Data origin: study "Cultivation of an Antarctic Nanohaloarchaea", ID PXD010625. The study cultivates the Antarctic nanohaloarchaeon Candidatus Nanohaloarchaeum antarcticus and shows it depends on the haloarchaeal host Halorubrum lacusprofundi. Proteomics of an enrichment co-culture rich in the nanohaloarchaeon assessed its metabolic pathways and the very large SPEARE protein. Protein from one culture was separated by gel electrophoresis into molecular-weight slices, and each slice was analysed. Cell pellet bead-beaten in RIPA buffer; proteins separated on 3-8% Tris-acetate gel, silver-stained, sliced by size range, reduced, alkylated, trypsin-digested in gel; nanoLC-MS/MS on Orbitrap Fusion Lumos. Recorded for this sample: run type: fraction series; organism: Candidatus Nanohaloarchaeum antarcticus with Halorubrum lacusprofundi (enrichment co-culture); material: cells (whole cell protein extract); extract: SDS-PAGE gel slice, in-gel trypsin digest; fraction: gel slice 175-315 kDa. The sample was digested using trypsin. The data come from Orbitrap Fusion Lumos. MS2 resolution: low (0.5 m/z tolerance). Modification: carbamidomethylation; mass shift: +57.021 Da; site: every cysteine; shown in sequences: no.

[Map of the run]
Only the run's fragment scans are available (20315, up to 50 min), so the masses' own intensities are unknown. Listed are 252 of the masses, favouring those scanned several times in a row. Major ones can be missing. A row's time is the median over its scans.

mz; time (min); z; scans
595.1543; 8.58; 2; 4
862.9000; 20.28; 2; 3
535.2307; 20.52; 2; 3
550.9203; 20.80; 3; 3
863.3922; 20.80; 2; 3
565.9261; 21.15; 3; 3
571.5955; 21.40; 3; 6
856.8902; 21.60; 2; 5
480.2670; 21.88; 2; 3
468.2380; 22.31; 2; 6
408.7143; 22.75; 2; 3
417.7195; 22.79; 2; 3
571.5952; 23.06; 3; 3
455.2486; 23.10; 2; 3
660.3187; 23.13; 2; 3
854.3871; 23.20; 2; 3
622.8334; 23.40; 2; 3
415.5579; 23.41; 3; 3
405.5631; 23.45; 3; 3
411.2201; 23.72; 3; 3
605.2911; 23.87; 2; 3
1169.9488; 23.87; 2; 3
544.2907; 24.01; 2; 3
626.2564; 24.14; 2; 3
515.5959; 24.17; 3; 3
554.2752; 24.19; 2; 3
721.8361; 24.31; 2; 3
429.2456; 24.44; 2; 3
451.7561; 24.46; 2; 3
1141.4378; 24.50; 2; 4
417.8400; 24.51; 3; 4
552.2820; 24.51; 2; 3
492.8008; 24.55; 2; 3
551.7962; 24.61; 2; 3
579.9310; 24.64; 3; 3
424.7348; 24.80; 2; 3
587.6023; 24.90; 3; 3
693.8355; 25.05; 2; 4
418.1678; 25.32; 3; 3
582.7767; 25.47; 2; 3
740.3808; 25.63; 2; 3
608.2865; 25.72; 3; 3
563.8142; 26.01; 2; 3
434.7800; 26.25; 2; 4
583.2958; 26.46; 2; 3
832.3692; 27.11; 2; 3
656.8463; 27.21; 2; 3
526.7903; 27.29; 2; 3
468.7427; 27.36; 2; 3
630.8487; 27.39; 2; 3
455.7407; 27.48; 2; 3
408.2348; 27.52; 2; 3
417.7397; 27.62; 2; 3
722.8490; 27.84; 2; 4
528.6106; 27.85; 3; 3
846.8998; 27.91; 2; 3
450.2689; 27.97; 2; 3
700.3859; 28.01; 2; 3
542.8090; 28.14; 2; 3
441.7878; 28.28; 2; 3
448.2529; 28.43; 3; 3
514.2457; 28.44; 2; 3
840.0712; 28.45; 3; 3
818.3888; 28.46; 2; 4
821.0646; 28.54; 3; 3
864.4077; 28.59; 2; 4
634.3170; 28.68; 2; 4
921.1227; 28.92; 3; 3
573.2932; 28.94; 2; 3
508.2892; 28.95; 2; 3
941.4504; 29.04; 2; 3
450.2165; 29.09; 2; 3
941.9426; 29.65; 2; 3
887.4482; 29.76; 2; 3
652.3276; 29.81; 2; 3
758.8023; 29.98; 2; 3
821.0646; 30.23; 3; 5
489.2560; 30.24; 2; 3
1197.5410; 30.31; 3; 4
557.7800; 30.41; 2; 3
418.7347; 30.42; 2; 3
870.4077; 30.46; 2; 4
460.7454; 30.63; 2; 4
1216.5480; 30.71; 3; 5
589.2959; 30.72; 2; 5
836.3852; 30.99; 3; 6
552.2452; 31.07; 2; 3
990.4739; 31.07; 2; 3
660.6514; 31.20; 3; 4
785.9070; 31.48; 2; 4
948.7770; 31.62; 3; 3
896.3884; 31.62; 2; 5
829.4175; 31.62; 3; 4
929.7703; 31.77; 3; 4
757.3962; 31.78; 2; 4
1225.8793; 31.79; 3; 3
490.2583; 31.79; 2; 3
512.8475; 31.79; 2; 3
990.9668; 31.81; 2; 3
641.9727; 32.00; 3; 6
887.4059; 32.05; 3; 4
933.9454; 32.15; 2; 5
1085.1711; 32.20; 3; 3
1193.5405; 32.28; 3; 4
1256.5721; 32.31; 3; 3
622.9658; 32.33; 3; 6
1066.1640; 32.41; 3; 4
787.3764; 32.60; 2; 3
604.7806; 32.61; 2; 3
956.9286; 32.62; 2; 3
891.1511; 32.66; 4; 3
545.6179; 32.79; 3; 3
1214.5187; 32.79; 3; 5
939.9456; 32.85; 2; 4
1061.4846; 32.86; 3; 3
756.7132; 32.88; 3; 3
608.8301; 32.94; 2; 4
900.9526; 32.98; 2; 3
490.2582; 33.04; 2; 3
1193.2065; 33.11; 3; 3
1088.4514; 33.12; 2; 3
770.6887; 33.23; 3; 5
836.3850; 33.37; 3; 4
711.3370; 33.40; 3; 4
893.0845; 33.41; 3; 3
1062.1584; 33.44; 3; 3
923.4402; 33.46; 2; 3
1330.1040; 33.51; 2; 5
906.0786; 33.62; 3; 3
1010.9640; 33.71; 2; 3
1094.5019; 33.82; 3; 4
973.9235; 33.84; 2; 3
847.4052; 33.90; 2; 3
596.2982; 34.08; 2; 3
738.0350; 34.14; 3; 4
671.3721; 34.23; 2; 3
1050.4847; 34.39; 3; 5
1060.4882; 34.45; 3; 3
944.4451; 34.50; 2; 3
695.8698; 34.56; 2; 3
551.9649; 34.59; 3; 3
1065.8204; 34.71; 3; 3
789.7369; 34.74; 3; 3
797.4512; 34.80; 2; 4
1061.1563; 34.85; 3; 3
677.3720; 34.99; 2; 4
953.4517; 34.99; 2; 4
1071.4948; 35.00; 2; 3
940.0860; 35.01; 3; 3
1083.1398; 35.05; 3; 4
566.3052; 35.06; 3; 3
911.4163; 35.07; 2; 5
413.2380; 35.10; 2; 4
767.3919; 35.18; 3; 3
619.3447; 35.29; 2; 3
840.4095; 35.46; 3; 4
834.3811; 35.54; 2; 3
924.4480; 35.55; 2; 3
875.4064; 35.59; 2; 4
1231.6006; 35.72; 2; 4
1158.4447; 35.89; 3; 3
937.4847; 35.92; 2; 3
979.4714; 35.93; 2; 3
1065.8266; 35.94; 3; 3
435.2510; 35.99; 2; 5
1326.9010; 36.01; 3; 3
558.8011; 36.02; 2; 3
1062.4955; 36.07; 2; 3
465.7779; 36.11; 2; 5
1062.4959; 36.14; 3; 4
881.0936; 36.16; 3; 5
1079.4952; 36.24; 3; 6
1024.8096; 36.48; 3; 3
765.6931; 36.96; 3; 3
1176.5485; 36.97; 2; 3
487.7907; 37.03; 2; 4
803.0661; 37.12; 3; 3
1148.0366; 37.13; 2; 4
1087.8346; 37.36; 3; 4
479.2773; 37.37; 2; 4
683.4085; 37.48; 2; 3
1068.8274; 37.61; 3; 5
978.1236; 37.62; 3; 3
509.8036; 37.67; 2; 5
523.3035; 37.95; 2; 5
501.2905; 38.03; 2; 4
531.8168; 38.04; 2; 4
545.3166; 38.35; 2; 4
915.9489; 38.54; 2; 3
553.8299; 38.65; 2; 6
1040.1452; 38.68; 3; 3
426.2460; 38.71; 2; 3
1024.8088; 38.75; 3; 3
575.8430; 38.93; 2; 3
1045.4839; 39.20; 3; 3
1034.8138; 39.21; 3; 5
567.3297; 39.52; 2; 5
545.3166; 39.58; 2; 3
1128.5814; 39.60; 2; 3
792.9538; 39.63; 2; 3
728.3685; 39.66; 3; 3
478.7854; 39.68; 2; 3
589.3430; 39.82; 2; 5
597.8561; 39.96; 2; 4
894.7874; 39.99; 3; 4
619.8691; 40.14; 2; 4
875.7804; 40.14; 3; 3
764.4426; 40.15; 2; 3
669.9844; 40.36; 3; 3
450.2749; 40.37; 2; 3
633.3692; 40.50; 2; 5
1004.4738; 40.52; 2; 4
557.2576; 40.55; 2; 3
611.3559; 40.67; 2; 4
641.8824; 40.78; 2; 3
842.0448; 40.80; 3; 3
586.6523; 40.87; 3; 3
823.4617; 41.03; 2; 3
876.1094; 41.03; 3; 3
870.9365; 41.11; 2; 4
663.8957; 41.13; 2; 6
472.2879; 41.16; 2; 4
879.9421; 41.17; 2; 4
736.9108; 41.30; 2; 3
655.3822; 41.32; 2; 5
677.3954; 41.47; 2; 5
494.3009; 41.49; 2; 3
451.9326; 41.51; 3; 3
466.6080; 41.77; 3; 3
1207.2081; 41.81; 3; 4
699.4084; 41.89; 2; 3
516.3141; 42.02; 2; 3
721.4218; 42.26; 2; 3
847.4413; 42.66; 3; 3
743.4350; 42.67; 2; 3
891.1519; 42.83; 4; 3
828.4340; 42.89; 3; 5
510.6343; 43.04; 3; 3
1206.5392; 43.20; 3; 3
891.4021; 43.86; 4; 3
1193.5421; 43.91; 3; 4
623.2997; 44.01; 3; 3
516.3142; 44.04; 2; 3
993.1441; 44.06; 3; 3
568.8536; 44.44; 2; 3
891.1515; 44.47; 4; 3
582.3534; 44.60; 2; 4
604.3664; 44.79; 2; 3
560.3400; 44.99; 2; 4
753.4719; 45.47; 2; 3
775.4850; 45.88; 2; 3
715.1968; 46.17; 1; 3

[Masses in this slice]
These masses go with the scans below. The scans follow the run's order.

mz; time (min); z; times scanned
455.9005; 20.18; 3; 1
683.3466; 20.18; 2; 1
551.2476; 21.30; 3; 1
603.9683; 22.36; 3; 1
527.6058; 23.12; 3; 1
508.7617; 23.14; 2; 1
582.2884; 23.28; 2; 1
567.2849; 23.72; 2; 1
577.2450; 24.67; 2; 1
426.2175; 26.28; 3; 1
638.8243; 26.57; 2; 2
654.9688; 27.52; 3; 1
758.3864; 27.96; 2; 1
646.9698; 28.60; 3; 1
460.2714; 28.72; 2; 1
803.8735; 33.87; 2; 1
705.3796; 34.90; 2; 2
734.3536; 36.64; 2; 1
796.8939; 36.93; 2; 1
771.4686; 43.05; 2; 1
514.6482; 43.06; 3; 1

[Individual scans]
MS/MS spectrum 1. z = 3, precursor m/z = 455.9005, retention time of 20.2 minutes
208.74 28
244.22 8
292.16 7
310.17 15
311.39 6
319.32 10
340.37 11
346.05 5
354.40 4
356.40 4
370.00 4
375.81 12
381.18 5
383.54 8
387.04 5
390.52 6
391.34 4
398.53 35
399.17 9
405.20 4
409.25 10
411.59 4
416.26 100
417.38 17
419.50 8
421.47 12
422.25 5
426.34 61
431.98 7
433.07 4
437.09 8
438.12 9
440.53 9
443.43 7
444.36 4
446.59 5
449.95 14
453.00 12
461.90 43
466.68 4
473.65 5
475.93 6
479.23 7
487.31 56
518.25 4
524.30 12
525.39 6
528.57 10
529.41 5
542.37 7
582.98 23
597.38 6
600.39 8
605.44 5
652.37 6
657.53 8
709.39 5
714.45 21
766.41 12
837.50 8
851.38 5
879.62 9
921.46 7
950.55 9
Putative IDs:
- GDHVDKGGIAPGSR (almost certain)
Ions assigned: 208.74 -> y4^2+ | 292.16 -> b3-H2O | 310.17 -> b3 | 319.32 -> y3 | 409.25 -> b4 | 416.26 -> y4 | 417.38 -> y4 isotope | 440.53 -> b9^2+ | 449.95 -> parent-H2O^3+ | 475.93 -> b10^2+ | 479.23 -> y10^2+ | 487.31 -> y5 | 524.30 -> b5 | 597.38 -> y12^2+ | 600.39 -> y6 | 652.37 -> b6 | 657.53 -> y7 | 709.39 -> b7 | 714.45 -> y8 | 766.41 -> b8 | 879.62 -> b9 | 950.55 -> b10

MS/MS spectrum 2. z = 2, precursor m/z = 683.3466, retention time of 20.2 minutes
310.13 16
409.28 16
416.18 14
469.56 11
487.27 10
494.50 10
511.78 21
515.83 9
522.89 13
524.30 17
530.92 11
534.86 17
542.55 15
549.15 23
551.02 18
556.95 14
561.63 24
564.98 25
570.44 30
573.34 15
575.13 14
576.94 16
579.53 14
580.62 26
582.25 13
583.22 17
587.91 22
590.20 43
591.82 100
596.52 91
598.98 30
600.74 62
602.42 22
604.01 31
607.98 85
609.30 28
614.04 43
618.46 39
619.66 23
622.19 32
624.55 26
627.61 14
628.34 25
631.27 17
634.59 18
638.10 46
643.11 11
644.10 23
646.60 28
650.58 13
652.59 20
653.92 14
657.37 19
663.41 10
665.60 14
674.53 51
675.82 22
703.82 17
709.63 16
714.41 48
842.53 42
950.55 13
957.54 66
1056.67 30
The same neutral mass as scan 1, at another charge and at about the same time. Shared peaks include that scan's b3, b4, b5, b10, y4, y5, y7 and y8.
Putative IDs:
- GDHVDKGGIAPGSR (almost certain)
Ions assigned: 310.13 -> b3 | 409.28 -> b4 | 416.18 -> y4 | 487.27 -> y5 | 524.30 -> b5 | 596.52 -> b13^2+ | 657.37 -> y7 | 674.53 -> parent-H2O^2+ | 714.41 -> y8 | 842.53 -> y9 | 950.55 -> b10 | 957.54 -> y10 | 1056.67 -> y11

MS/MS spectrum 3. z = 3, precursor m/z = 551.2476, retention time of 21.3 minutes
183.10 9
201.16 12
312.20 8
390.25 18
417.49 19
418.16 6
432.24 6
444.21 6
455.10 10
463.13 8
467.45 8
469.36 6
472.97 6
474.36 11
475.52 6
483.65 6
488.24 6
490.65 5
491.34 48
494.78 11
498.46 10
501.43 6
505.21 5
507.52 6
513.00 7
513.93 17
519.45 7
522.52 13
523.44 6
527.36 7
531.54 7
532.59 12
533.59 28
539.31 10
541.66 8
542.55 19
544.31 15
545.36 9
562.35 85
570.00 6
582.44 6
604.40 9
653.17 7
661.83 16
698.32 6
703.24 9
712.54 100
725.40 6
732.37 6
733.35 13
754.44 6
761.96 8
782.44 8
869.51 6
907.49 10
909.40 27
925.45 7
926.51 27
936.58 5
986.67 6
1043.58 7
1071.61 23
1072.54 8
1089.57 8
Putative IDs: not identified

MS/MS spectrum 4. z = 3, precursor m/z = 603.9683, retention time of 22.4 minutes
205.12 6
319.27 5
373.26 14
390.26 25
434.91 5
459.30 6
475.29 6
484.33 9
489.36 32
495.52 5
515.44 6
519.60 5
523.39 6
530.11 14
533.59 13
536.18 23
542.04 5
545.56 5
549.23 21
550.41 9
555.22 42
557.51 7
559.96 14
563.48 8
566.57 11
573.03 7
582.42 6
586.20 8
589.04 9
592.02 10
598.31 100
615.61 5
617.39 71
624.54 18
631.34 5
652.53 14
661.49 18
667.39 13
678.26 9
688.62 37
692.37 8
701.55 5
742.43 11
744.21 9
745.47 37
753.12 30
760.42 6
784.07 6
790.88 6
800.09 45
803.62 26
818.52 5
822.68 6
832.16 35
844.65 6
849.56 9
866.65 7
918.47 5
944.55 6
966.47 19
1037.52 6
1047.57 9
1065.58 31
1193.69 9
Putative IDs:
- FGTEKECNVKQVASGR (almost certain)
Ions assigned: 205.12 -> b2 | 319.27 -> y3 | 373.26 -> y4-NH3 or y7^2+ | 390.26 -> y4 | 489.36 -> y5 | 533.59 -> b9^2+ | 536.18 -> y14^3+ | 555.22 -> y15^3+ | 559.96 -> y10^2+ | 563.48 -> b5 | 598.31 -> parent-H2O^3+ | 617.39 -> y6 | 624.54 -> y11^2+ | 652.53 -> b11-H2O^2+ | 661.49 -> b11^2+ | 688.62 -> y12^2+ | 692.37 -> b6 | 745.47 -> y7 | 753.12 -> y13^2+ | 803.62 -> y14^2+ | 818.52 -> b15^2+ | 832.16 -> y15^2+ | 844.65 -> y8 | 966.47 -> b8 | 1047.57 -> b9-H2O | 1065.58 -> b9 | 1193.69 -> b10

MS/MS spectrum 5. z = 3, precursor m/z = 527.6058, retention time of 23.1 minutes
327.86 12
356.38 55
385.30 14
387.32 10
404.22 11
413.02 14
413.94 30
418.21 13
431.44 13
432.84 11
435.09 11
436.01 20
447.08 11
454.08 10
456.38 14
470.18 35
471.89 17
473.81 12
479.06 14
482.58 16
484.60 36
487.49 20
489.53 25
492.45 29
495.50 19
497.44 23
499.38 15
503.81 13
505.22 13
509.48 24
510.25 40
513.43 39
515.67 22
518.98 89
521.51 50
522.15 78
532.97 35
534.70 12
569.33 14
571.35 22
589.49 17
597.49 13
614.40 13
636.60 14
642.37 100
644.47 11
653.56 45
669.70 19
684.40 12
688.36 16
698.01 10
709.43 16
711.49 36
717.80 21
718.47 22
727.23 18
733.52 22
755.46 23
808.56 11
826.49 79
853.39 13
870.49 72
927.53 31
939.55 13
Putative IDs:
- DRIDAALDPDAGPVR (almost certain)
Ions assigned: 356.38 -> y7^2+ | 385.30 -> b3 | 413.94 -> y8^2+ | 436.01 -> b8^2+ | 470.18 -> y9^2+ | 484.60 -> b9^2+ | 499.38 -> y5 | 571.35 -> b5 | 614.40 -> y6 | 642.37 -> b6 | 711.49 -> y7 | 733.52 -> y14^2+ | 755.46 -> b7 | 826.49 -> y8 | 870.49 -> b8 | 939.55 -> y9

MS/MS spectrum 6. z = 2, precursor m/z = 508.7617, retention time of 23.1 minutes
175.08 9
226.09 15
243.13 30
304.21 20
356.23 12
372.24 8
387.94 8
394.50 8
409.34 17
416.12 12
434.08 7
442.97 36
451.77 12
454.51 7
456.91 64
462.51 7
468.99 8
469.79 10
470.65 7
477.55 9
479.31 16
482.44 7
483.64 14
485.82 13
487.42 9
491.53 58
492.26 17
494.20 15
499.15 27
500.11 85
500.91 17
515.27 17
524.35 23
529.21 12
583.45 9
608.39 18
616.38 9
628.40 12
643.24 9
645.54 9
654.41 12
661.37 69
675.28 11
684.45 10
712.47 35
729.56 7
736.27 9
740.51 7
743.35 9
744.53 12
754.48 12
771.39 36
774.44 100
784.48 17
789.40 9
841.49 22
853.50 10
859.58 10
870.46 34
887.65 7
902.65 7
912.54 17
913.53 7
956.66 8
Putative IDs:
- NQLHDYVK (almost certain)
Ions assigned: 226.09 -> b2-NH3 | 243.13 -> b2 | 356.23 -> b3 | 387.94 -> y6^2+ | 409.34 -> y3 | 442.97 -> y7-H2O^2+ | 451.77 -> y7^2+ | 500.11 -> parent-H2O^2+ | 524.35 -> y4 | 608.39 -> b5 | 661.37 -> y5 | 743.35 -> a6 | 771.39 -> b6 | 774.44 -> y6 | 853.50 -> b7-NH3 | 870.46 -> b7 | 902.65 -> y7

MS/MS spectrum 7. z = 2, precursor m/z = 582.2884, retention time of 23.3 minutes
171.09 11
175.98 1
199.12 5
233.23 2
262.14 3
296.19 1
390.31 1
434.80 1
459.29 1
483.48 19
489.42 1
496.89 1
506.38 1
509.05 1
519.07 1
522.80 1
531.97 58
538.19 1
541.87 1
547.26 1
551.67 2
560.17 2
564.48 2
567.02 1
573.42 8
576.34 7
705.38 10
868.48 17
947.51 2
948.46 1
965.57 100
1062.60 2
Putative IDs:
- TPPYESSQVR (almost certain)
Ions assigned: 171.09 -> a2 | 199.12 -> b2 | 483.48 -> y8^2+ | 531.97 -> y9^2+ | 573.42 -> parent-H2O^2+ | 576.34 -> y5 | 705.38 -> y6 | 868.48 -> y7 | 965.57 -> y8

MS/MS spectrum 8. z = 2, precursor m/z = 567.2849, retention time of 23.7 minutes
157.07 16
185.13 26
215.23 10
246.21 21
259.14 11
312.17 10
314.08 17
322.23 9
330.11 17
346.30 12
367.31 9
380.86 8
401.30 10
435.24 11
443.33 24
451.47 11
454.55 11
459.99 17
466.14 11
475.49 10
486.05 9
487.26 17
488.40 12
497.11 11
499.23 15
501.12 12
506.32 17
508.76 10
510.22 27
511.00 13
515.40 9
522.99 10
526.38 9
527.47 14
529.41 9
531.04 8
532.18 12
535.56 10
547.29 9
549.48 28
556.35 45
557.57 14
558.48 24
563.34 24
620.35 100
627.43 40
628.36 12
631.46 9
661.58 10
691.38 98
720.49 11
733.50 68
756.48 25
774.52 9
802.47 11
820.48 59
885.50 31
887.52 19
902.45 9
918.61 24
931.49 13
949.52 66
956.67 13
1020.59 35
Putative IDs:
- LAEEAGGAIM[Oxidation]R (almost certain)
Ions assigned: 157.07 -> y1-H2O or a2 | 185.13 -> b2 | 314.08 -> b3 | 322.23 -> y2 | 346.30 -> y7^2+ | 435.24 -> y3 | 443.33 -> b4 | 475.49 -> y9^2+ | 506.32 -> y4 | 558.48 -> parent-H2O^2+ | 563.34 -> y5 | 620.35 -> y6 | 691.38 -> y7 | 802.47 -> y8-H2O | 820.48 -> y8 | 931.49 -> y9-H2O or a10 | 949.52 -> y9 | 1020.59 -> y10

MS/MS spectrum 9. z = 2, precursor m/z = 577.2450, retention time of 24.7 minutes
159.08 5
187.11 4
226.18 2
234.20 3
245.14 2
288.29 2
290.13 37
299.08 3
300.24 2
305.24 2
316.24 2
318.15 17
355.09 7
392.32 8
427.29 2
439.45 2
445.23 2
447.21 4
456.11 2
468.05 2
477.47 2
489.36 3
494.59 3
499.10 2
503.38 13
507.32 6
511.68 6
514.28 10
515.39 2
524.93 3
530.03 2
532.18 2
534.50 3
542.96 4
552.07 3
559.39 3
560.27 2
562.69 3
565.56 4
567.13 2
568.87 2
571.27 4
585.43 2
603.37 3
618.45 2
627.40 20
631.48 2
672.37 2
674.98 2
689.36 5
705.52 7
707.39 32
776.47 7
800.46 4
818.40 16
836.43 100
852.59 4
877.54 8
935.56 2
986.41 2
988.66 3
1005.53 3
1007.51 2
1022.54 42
Putative IDs:
- MWEEADSASK (almost certain)
Ions assigned: 159.08 -> imm. W | 234.20 -> y2 | 290.13 -> a2 | 305.24 -> y3 | 318.15 -> b2 | 392.32 -> y4 | 447.21 -> b3 | 489.36 -> y5-H2O | 507.32 -> y5 | 689.36 -> y7-H2O | 707.39 -> y7 | 818.40 -> y8-H2O | 836.43 -> y8 | 1005.53 -> y9-NH3 | 1022.54 -> y9

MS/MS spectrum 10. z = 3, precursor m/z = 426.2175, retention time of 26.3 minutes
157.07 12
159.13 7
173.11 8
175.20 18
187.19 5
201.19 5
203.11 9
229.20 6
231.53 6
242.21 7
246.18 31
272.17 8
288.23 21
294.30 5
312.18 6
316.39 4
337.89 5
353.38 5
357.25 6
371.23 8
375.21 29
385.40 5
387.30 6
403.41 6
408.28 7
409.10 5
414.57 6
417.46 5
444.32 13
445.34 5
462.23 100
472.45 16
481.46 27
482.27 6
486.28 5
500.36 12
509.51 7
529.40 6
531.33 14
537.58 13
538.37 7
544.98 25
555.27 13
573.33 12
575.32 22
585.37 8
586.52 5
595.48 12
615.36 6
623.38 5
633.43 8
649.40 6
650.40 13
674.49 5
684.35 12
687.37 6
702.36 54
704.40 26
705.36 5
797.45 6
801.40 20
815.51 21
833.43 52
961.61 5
Putative IDs:
- SDLKEELSEAR (almost certain)
Ions assigned: 157.07 -> y1-H2O | 175.20 -> y1 | 203.11 -> b2 | 229.20 -> y2-NH3 | 246.18 -> y2 | 288.23 -> a3 or y5^2+ | 357.25 -> y3-H2O | 375.21 -> y3 | 417.46 -> y7^2+ | 444.32 -> b4 | 445.34 -> b4 isotope | 462.23 -> y4 | 472.45 -> y8-H2O^2+ | 481.46 -> y8^2+ | 555.27 -> b5-H2O | 573.33 -> b5 | 575.32 -> y5 | 595.48 -> y10^2+ | 684.35 -> b6-H2O | 687.37 -> y6-NH3 | 702.36 -> b6 | 704.40 -> y6 | 705.36 -> y6 isotope | 797.45 -> b7-H2O | 815.51 -> b7 | 833.43 -> y7 | 961.61 -> y8

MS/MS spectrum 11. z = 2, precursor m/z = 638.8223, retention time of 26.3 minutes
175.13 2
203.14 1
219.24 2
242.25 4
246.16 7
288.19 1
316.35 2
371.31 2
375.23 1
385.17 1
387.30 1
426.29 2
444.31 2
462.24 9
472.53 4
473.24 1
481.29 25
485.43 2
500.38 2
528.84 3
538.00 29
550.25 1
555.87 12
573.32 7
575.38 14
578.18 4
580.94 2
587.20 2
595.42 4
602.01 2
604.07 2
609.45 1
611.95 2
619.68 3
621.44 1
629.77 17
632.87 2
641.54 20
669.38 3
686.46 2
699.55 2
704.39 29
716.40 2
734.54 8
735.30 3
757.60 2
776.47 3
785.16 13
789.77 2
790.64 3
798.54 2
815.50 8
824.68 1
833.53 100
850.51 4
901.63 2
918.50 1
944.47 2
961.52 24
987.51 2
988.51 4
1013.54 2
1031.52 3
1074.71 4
The same neutral mass as scan 10, at another charge and at about the same time. Recurring here: scan 10's y2, y4, y5, y6, y7, y8, y8^2+ and y10^2+.
Putative IDs:
- SDLKEELSEAR (almost certain)
Ions assigned: 246.16 -> y2 | 462.24 -> y4 | 481.29 -> y8^2+ | 528.84 -> y9-H2O^2+ | 538.00 -> y9^2+ | 573.32 -> b5 | 575.38 -> y5 | 595.42 -> y10^2+ | 629.77 -> parent-H2O^2+ | 704.39 -> y6 | 798.54 -> b7-NH3 | 815.50 -> b7 | 833.53 -> y7 | 961.52 -> y8 | 1031.52 -> b9 | 1074.71 -> y9

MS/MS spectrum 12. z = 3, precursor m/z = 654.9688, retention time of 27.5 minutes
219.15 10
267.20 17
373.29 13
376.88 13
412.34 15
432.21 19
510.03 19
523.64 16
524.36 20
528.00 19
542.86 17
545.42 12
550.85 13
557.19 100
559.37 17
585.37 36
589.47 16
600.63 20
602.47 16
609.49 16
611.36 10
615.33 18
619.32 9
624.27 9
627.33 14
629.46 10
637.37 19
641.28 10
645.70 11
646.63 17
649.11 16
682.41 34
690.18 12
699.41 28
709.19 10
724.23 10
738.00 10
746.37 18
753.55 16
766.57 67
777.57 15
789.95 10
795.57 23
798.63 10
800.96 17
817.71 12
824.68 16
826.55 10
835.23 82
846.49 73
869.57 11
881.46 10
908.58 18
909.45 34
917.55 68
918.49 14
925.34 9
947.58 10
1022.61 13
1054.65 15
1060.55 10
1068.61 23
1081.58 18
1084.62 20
Putative IDs:
- YMHGQEYHAFNPDVVR (almost certain)
Ions assigned: 267.20 -> a2 | 373.29 -> y3 | 432.21 -> b3 | 528.00 -> y9^2+ | 557.19 -> y14^3+ | 559.37 -> b9^2+ | 585.37 -> y5 | 609.49 -> y10^2+ | 649.11 -> parent-H2O^3+ | 682.41 -> y6-NH3 | 699.41 -> y6 | 738.00 -> y12^2+ | 746.37 -> b6 | 766.57 -> y13^2+ | 835.23 -> y14^2+ | 846.49 -> y7 | 909.45 -> b7 | 917.55 -> y8 | 918.49 -> y8 isotope | 1054.65 -> y9

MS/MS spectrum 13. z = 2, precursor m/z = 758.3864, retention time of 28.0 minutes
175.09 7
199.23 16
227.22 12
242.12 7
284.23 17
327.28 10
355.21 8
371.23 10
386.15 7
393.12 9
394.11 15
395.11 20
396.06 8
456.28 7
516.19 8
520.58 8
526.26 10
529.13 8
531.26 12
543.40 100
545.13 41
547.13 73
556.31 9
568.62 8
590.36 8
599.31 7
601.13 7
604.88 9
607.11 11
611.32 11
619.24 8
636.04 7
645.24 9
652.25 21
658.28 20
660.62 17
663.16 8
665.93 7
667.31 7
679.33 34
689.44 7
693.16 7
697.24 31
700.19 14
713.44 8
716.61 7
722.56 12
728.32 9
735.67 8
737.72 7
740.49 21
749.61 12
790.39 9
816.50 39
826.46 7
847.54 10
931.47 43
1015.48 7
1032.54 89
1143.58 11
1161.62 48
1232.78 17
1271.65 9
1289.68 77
Putative IDs:
- LLGAETDGTDPATVR (almost certain)
Ions assigned: 175.09 -> y1 | 199.23 -> a2 | 227.22 -> b2 | 284.23 -> b3 | 327.28 -> a4 | 355.21 -> b4 | 371.23 -> y7-H2O^2+ | 456.28 -> a5 | 526.26 -> y5-NH3 | 543.40 -> y5 | 658.28 -> y6 | 749.61 -> parent-H2O^2+ | 816.50 -> y8 | 931.47 -> y9 | 1015.48 -> y10-NH3 | 1032.54 -> y10 | 1143.58 -> y11-H2O | 1161.62 -> y11 | 1271.65 -> y13-H2O | 1289.68 -> y13

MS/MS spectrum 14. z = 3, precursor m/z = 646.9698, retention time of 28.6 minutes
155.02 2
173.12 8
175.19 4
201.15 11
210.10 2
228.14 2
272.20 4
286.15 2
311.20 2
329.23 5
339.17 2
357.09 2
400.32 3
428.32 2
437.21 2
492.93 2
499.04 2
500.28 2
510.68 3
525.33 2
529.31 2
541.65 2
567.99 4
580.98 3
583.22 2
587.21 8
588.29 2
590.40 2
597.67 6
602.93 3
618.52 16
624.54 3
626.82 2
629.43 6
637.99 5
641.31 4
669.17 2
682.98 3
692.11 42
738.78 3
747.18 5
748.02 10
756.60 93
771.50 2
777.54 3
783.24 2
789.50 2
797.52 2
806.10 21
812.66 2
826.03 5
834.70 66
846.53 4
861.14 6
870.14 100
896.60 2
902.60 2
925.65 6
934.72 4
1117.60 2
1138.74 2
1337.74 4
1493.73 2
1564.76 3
Putative IDs:
- AEAGVEFTNTCLERADR (almost certain)
Ions assigned: 173.12 -> a2 | 175.19 -> y1 | 201.15 -> b2 | 329.23 -> b4 | 400.32 -> a5 | 428.32 -> b5 | 529.31 -> a6 | 567.99 -> y9^2+ | 618.52 -> y10^2+ | 629.43 -> y5-NH3 | 641.31 -> parent-H2O^3+ | 682.98 -> y11-H2O^2+ | 692.11 -> y11^2+ | 756.60 -> y12^2+ | 806.10 -> y13^2+ | 834.70 -> y14^2+ | 861.14 -> y15-H2O^2+ | 870.14 -> y15^2+ | 925.65 -> y16-H2O^2+ | 934.72 -> y16^2+ | 1117.60 -> y9-NH3 | 1493.73 -> y12-H2O

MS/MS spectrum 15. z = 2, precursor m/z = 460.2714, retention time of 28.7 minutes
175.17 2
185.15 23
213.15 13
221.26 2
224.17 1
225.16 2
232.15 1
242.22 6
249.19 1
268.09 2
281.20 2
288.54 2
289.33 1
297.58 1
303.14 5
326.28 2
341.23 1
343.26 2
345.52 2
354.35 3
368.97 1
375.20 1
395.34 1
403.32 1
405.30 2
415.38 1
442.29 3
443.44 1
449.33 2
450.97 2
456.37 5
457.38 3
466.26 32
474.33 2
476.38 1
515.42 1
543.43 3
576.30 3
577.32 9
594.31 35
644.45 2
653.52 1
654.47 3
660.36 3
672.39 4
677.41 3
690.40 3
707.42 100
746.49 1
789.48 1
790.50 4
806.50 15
Putative IDs:
- LVLQYAGR (almost certain)
Ions assigned: 185.15 -> a2 | 213.15 -> b2 | 303.14 -> y3 | 354.35 -> y6^2+ | 466.26 -> y4 | 576.30 -> y5-H2O | 577.32 -> y5-NH3 | 594.31 -> y5 | 660.36 -> a6 | 690.40 -> y6-NH3 | 707.42 -> y6 | 806.50 -> y7

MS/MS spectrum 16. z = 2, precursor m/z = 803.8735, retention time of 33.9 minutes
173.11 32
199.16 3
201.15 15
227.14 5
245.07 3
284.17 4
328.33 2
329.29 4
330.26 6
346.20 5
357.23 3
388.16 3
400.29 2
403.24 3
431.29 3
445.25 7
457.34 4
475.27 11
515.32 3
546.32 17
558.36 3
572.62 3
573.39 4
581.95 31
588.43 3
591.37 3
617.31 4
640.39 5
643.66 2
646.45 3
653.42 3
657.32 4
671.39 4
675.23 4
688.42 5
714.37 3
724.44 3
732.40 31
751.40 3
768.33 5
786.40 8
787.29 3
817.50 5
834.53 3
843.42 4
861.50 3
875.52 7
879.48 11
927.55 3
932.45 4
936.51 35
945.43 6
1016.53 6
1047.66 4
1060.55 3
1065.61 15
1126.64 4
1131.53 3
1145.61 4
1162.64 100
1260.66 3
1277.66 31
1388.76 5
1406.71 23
Putative IDs:
- SIEDPEGFWAEQAK (almost certain)
Ions assigned: 173.11 -> a2 | 201.15 -> b2 | 328.33 -> y3-H2O | 329.29 -> y3-NH3 | 330.26 -> b3 | 346.20 -> y3 | 445.25 -> b4 | 457.34 -> y4-H2O | 475.27 -> y4 | 546.32 -> y5 | 581.95 -> y10^2+ | 653.42 -> b6-H2O | 671.39 -> b6 | 714.37 -> y6-H2O | 732.40 -> y6 | 861.50 -> y7-H2O | 875.52 -> b8 | 879.48 -> y7 | 936.51 -> y8 | 1065.61 -> y9 | 1145.61 -> y10-NH3 | 1162.64 -> y10 | 1260.66 -> y11-NH3 | 1277.66 -> y11 | 1388.76 -> y12-H2O | 1406.71 -> y12

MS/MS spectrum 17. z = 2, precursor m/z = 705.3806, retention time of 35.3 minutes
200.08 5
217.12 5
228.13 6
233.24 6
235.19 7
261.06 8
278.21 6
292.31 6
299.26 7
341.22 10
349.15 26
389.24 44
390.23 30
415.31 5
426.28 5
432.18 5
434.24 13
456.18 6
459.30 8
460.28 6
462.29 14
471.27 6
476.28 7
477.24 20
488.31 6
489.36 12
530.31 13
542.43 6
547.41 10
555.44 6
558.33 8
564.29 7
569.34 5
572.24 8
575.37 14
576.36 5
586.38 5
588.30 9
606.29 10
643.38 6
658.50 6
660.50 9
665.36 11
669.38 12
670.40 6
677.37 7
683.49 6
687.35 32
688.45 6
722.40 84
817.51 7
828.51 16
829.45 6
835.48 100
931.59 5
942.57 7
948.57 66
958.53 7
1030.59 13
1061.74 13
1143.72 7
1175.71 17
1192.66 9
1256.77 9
Putative IDs:
- YANLLLGTNFQR (almost certain)
Ions assigned: 217.12 -> b2-H2O | 235.19 -> b2 | 349.15 -> b3 | 432.18 -> y3-H2O | 434.24 -> a4 | 462.29 -> b4 | 547.41 -> a5 | 558.33 -> b5-NH3 | 564.29 -> y4 | 575.37 -> b5 | 576.36 -> b5 isotope | 588.30 -> y10^2+ | 665.36 -> y5 | 688.45 -> b6 | 722.40 -> y6 | 817.51 -> y7-H2O | 828.51 -> b8-H2O | 835.48 -> y7 | 931.59 -> y8-NH3 | 942.57 -> b9-H2O | 948.57 -> y8 | 1061.74 -> y9 | 1175.71 -> y10

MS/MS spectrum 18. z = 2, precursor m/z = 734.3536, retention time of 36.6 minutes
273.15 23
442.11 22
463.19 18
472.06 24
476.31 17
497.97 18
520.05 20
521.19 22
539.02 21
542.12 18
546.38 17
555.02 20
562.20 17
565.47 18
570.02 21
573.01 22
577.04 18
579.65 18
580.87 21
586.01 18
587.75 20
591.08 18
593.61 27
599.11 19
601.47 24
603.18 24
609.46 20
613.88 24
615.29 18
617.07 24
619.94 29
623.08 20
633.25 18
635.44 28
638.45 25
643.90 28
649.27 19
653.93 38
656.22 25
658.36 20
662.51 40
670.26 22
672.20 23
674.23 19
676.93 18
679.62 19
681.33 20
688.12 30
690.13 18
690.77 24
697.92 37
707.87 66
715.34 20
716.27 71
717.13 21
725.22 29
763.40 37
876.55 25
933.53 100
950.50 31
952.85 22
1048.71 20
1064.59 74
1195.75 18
Putative IDs:
- ASNMMGLTAEMLAK (highly likely)
Ions assigned: 273.15 -> b3 | 662.51 -> y6 | 763.40 -> y7 | 876.55 -> y8 | 933.53 -> y9 | 1064.59 -> y10 | 1195.75 -> y11

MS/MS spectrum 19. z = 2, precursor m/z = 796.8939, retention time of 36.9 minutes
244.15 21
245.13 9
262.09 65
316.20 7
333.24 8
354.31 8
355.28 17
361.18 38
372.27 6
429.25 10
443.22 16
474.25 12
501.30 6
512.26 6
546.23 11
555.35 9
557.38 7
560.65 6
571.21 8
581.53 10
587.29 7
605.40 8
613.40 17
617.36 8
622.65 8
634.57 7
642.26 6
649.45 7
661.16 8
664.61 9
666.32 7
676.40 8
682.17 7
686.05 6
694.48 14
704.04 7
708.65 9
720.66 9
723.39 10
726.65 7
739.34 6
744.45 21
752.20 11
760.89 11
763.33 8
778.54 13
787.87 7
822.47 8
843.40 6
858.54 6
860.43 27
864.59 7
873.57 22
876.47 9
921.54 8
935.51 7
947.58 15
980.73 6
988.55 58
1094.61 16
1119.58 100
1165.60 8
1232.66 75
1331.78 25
Putative IDs:
- FNVLMDEMGIAQPK (almost certain)
Ions assigned: 244.15 -> b2-H2O or y2 | 262.09 -> b2 | 333.24 -> a3 | 354.31 -> y3-H2O | 355.28 -> y3-NH3 | 361.18 -> b3 | 372.27 -> y3 | 443.22 -> y4 | 474.25 -> b4 | 587.29 -> b5-H2O | 605.40 -> b5 | 613.40 -> y6 | 666.32 -> y12^2+ | 723.39 -> y13^2+ | 744.45 -> y7 | 787.87 -> parent-H2O^2+ | 873.57 -> y8 | 988.55 -> y9 | 1119.58 -> y10 | 1232.66 -> y11 | 1331.78 -> y12

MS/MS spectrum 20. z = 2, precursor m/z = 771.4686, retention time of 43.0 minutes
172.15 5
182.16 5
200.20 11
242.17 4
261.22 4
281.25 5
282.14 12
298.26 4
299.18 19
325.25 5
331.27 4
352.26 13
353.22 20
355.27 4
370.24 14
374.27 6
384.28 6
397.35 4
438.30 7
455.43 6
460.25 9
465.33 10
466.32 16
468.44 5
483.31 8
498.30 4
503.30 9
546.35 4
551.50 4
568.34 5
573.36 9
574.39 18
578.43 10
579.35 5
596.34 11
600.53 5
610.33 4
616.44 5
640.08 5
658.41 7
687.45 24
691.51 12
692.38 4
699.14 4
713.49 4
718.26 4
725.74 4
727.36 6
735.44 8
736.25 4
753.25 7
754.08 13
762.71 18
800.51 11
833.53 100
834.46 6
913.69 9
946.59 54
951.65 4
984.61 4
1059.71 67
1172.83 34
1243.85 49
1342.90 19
Putative IDs:
- QAVAILIPYIEALK (almost certain)
Ions assigned: 172.15 -> a2 | 182.16 -> b2-H2O | 200.20 -> b2 | 242.17 -> y2-H2O | 281.25 -> b3-H2O | 282.14 -> b3-NH3 | 299.18 -> b3 | 331.27 -> y3 | 352.26 -> b4-H2O | 353.22 -> b4-NH3 | 370.24 -> b4 | 455.43 -> a5 | 460.25 -> y4 | 465.33 -> b5-H2O | 466.32 -> b5-NH3 | 483.31 -> b5 | 568.34 -> a6 | 573.36 -> y5 | 578.43 -> b6-H2O | 596.34 -> b6 | 691.51 -> b7-H2O | 762.71 -> parent-H2O^2+ | 833.53 -> y7 | 834.46 -> y7 isotope | 946.59 -> y8 | 951.65 -> b9-H2O | 1059.71 -> y9 | 1172.83 -> y10 | 1243.85 -> y11 | 1342.90 -> y12

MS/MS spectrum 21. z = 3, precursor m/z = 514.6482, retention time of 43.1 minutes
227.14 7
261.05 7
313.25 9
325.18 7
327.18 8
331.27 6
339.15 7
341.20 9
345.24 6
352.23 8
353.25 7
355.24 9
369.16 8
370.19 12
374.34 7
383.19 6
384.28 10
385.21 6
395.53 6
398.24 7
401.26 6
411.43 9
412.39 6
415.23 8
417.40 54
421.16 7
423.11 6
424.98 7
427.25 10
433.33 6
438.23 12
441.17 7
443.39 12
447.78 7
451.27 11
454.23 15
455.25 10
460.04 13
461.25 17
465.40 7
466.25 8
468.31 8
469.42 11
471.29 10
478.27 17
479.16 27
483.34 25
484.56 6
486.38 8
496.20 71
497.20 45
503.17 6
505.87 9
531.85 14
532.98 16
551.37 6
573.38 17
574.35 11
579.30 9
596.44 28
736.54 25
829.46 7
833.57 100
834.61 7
The same neutral mass as scan 20, in a different charge state and at about the same time. Shared peaks include that scan's b4, b5, b6, y3, y5 and y7.
Putative IDs:
- QAVAILIPYIEALK (almost certain)
Ions assigned: 313.25 -> y3-H2O | 331.27 -> y3 | 352.23 -> b4-H2O | 355.24 -> b7^2+ | 370.19 -> b4 | 417.40 -> y7^2+ | 483.34 -> b5 | 532.98 -> b10-H2O^2+ | 573.38 -> y5 | 596.44 -> b6 | 736.54 -> y6 | 833.57 -> y7 | 834.61 -> y7 isotope

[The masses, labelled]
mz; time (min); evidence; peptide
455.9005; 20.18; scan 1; GDHVDKGGIAPGSR
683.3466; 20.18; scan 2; GDHVDKGGIAPGSR
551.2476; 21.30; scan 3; unlabelled
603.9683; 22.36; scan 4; FGTEKECNVKQVASGR
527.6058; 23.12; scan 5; DRIDAALDPDAGPVR
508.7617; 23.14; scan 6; NQLHDYVK
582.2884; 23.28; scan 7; TPPYESSQVR
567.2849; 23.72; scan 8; LAEEAGGAIM[Oxidation]R
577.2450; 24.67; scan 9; MWEEADSASK
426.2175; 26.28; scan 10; SDLKEELSEAR
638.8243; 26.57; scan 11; SDLKEELSEAR
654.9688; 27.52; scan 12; YMHGQEYHAFNPDVVR
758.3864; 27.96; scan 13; LLGAETDGTDPATVR
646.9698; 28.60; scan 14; AEAGVEFTNTCLERADR
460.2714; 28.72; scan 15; LVLQYAGR
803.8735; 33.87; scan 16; SIEDPEGFWAEQAK
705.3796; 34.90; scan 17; YANLLLGTNFQR
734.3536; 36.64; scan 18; ASNMMGLTAEMLAK
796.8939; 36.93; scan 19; FNVLMDEMGIAQPK
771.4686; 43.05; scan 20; QAVAILIPYIEALK
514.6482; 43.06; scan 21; QAVAILIPYIEALK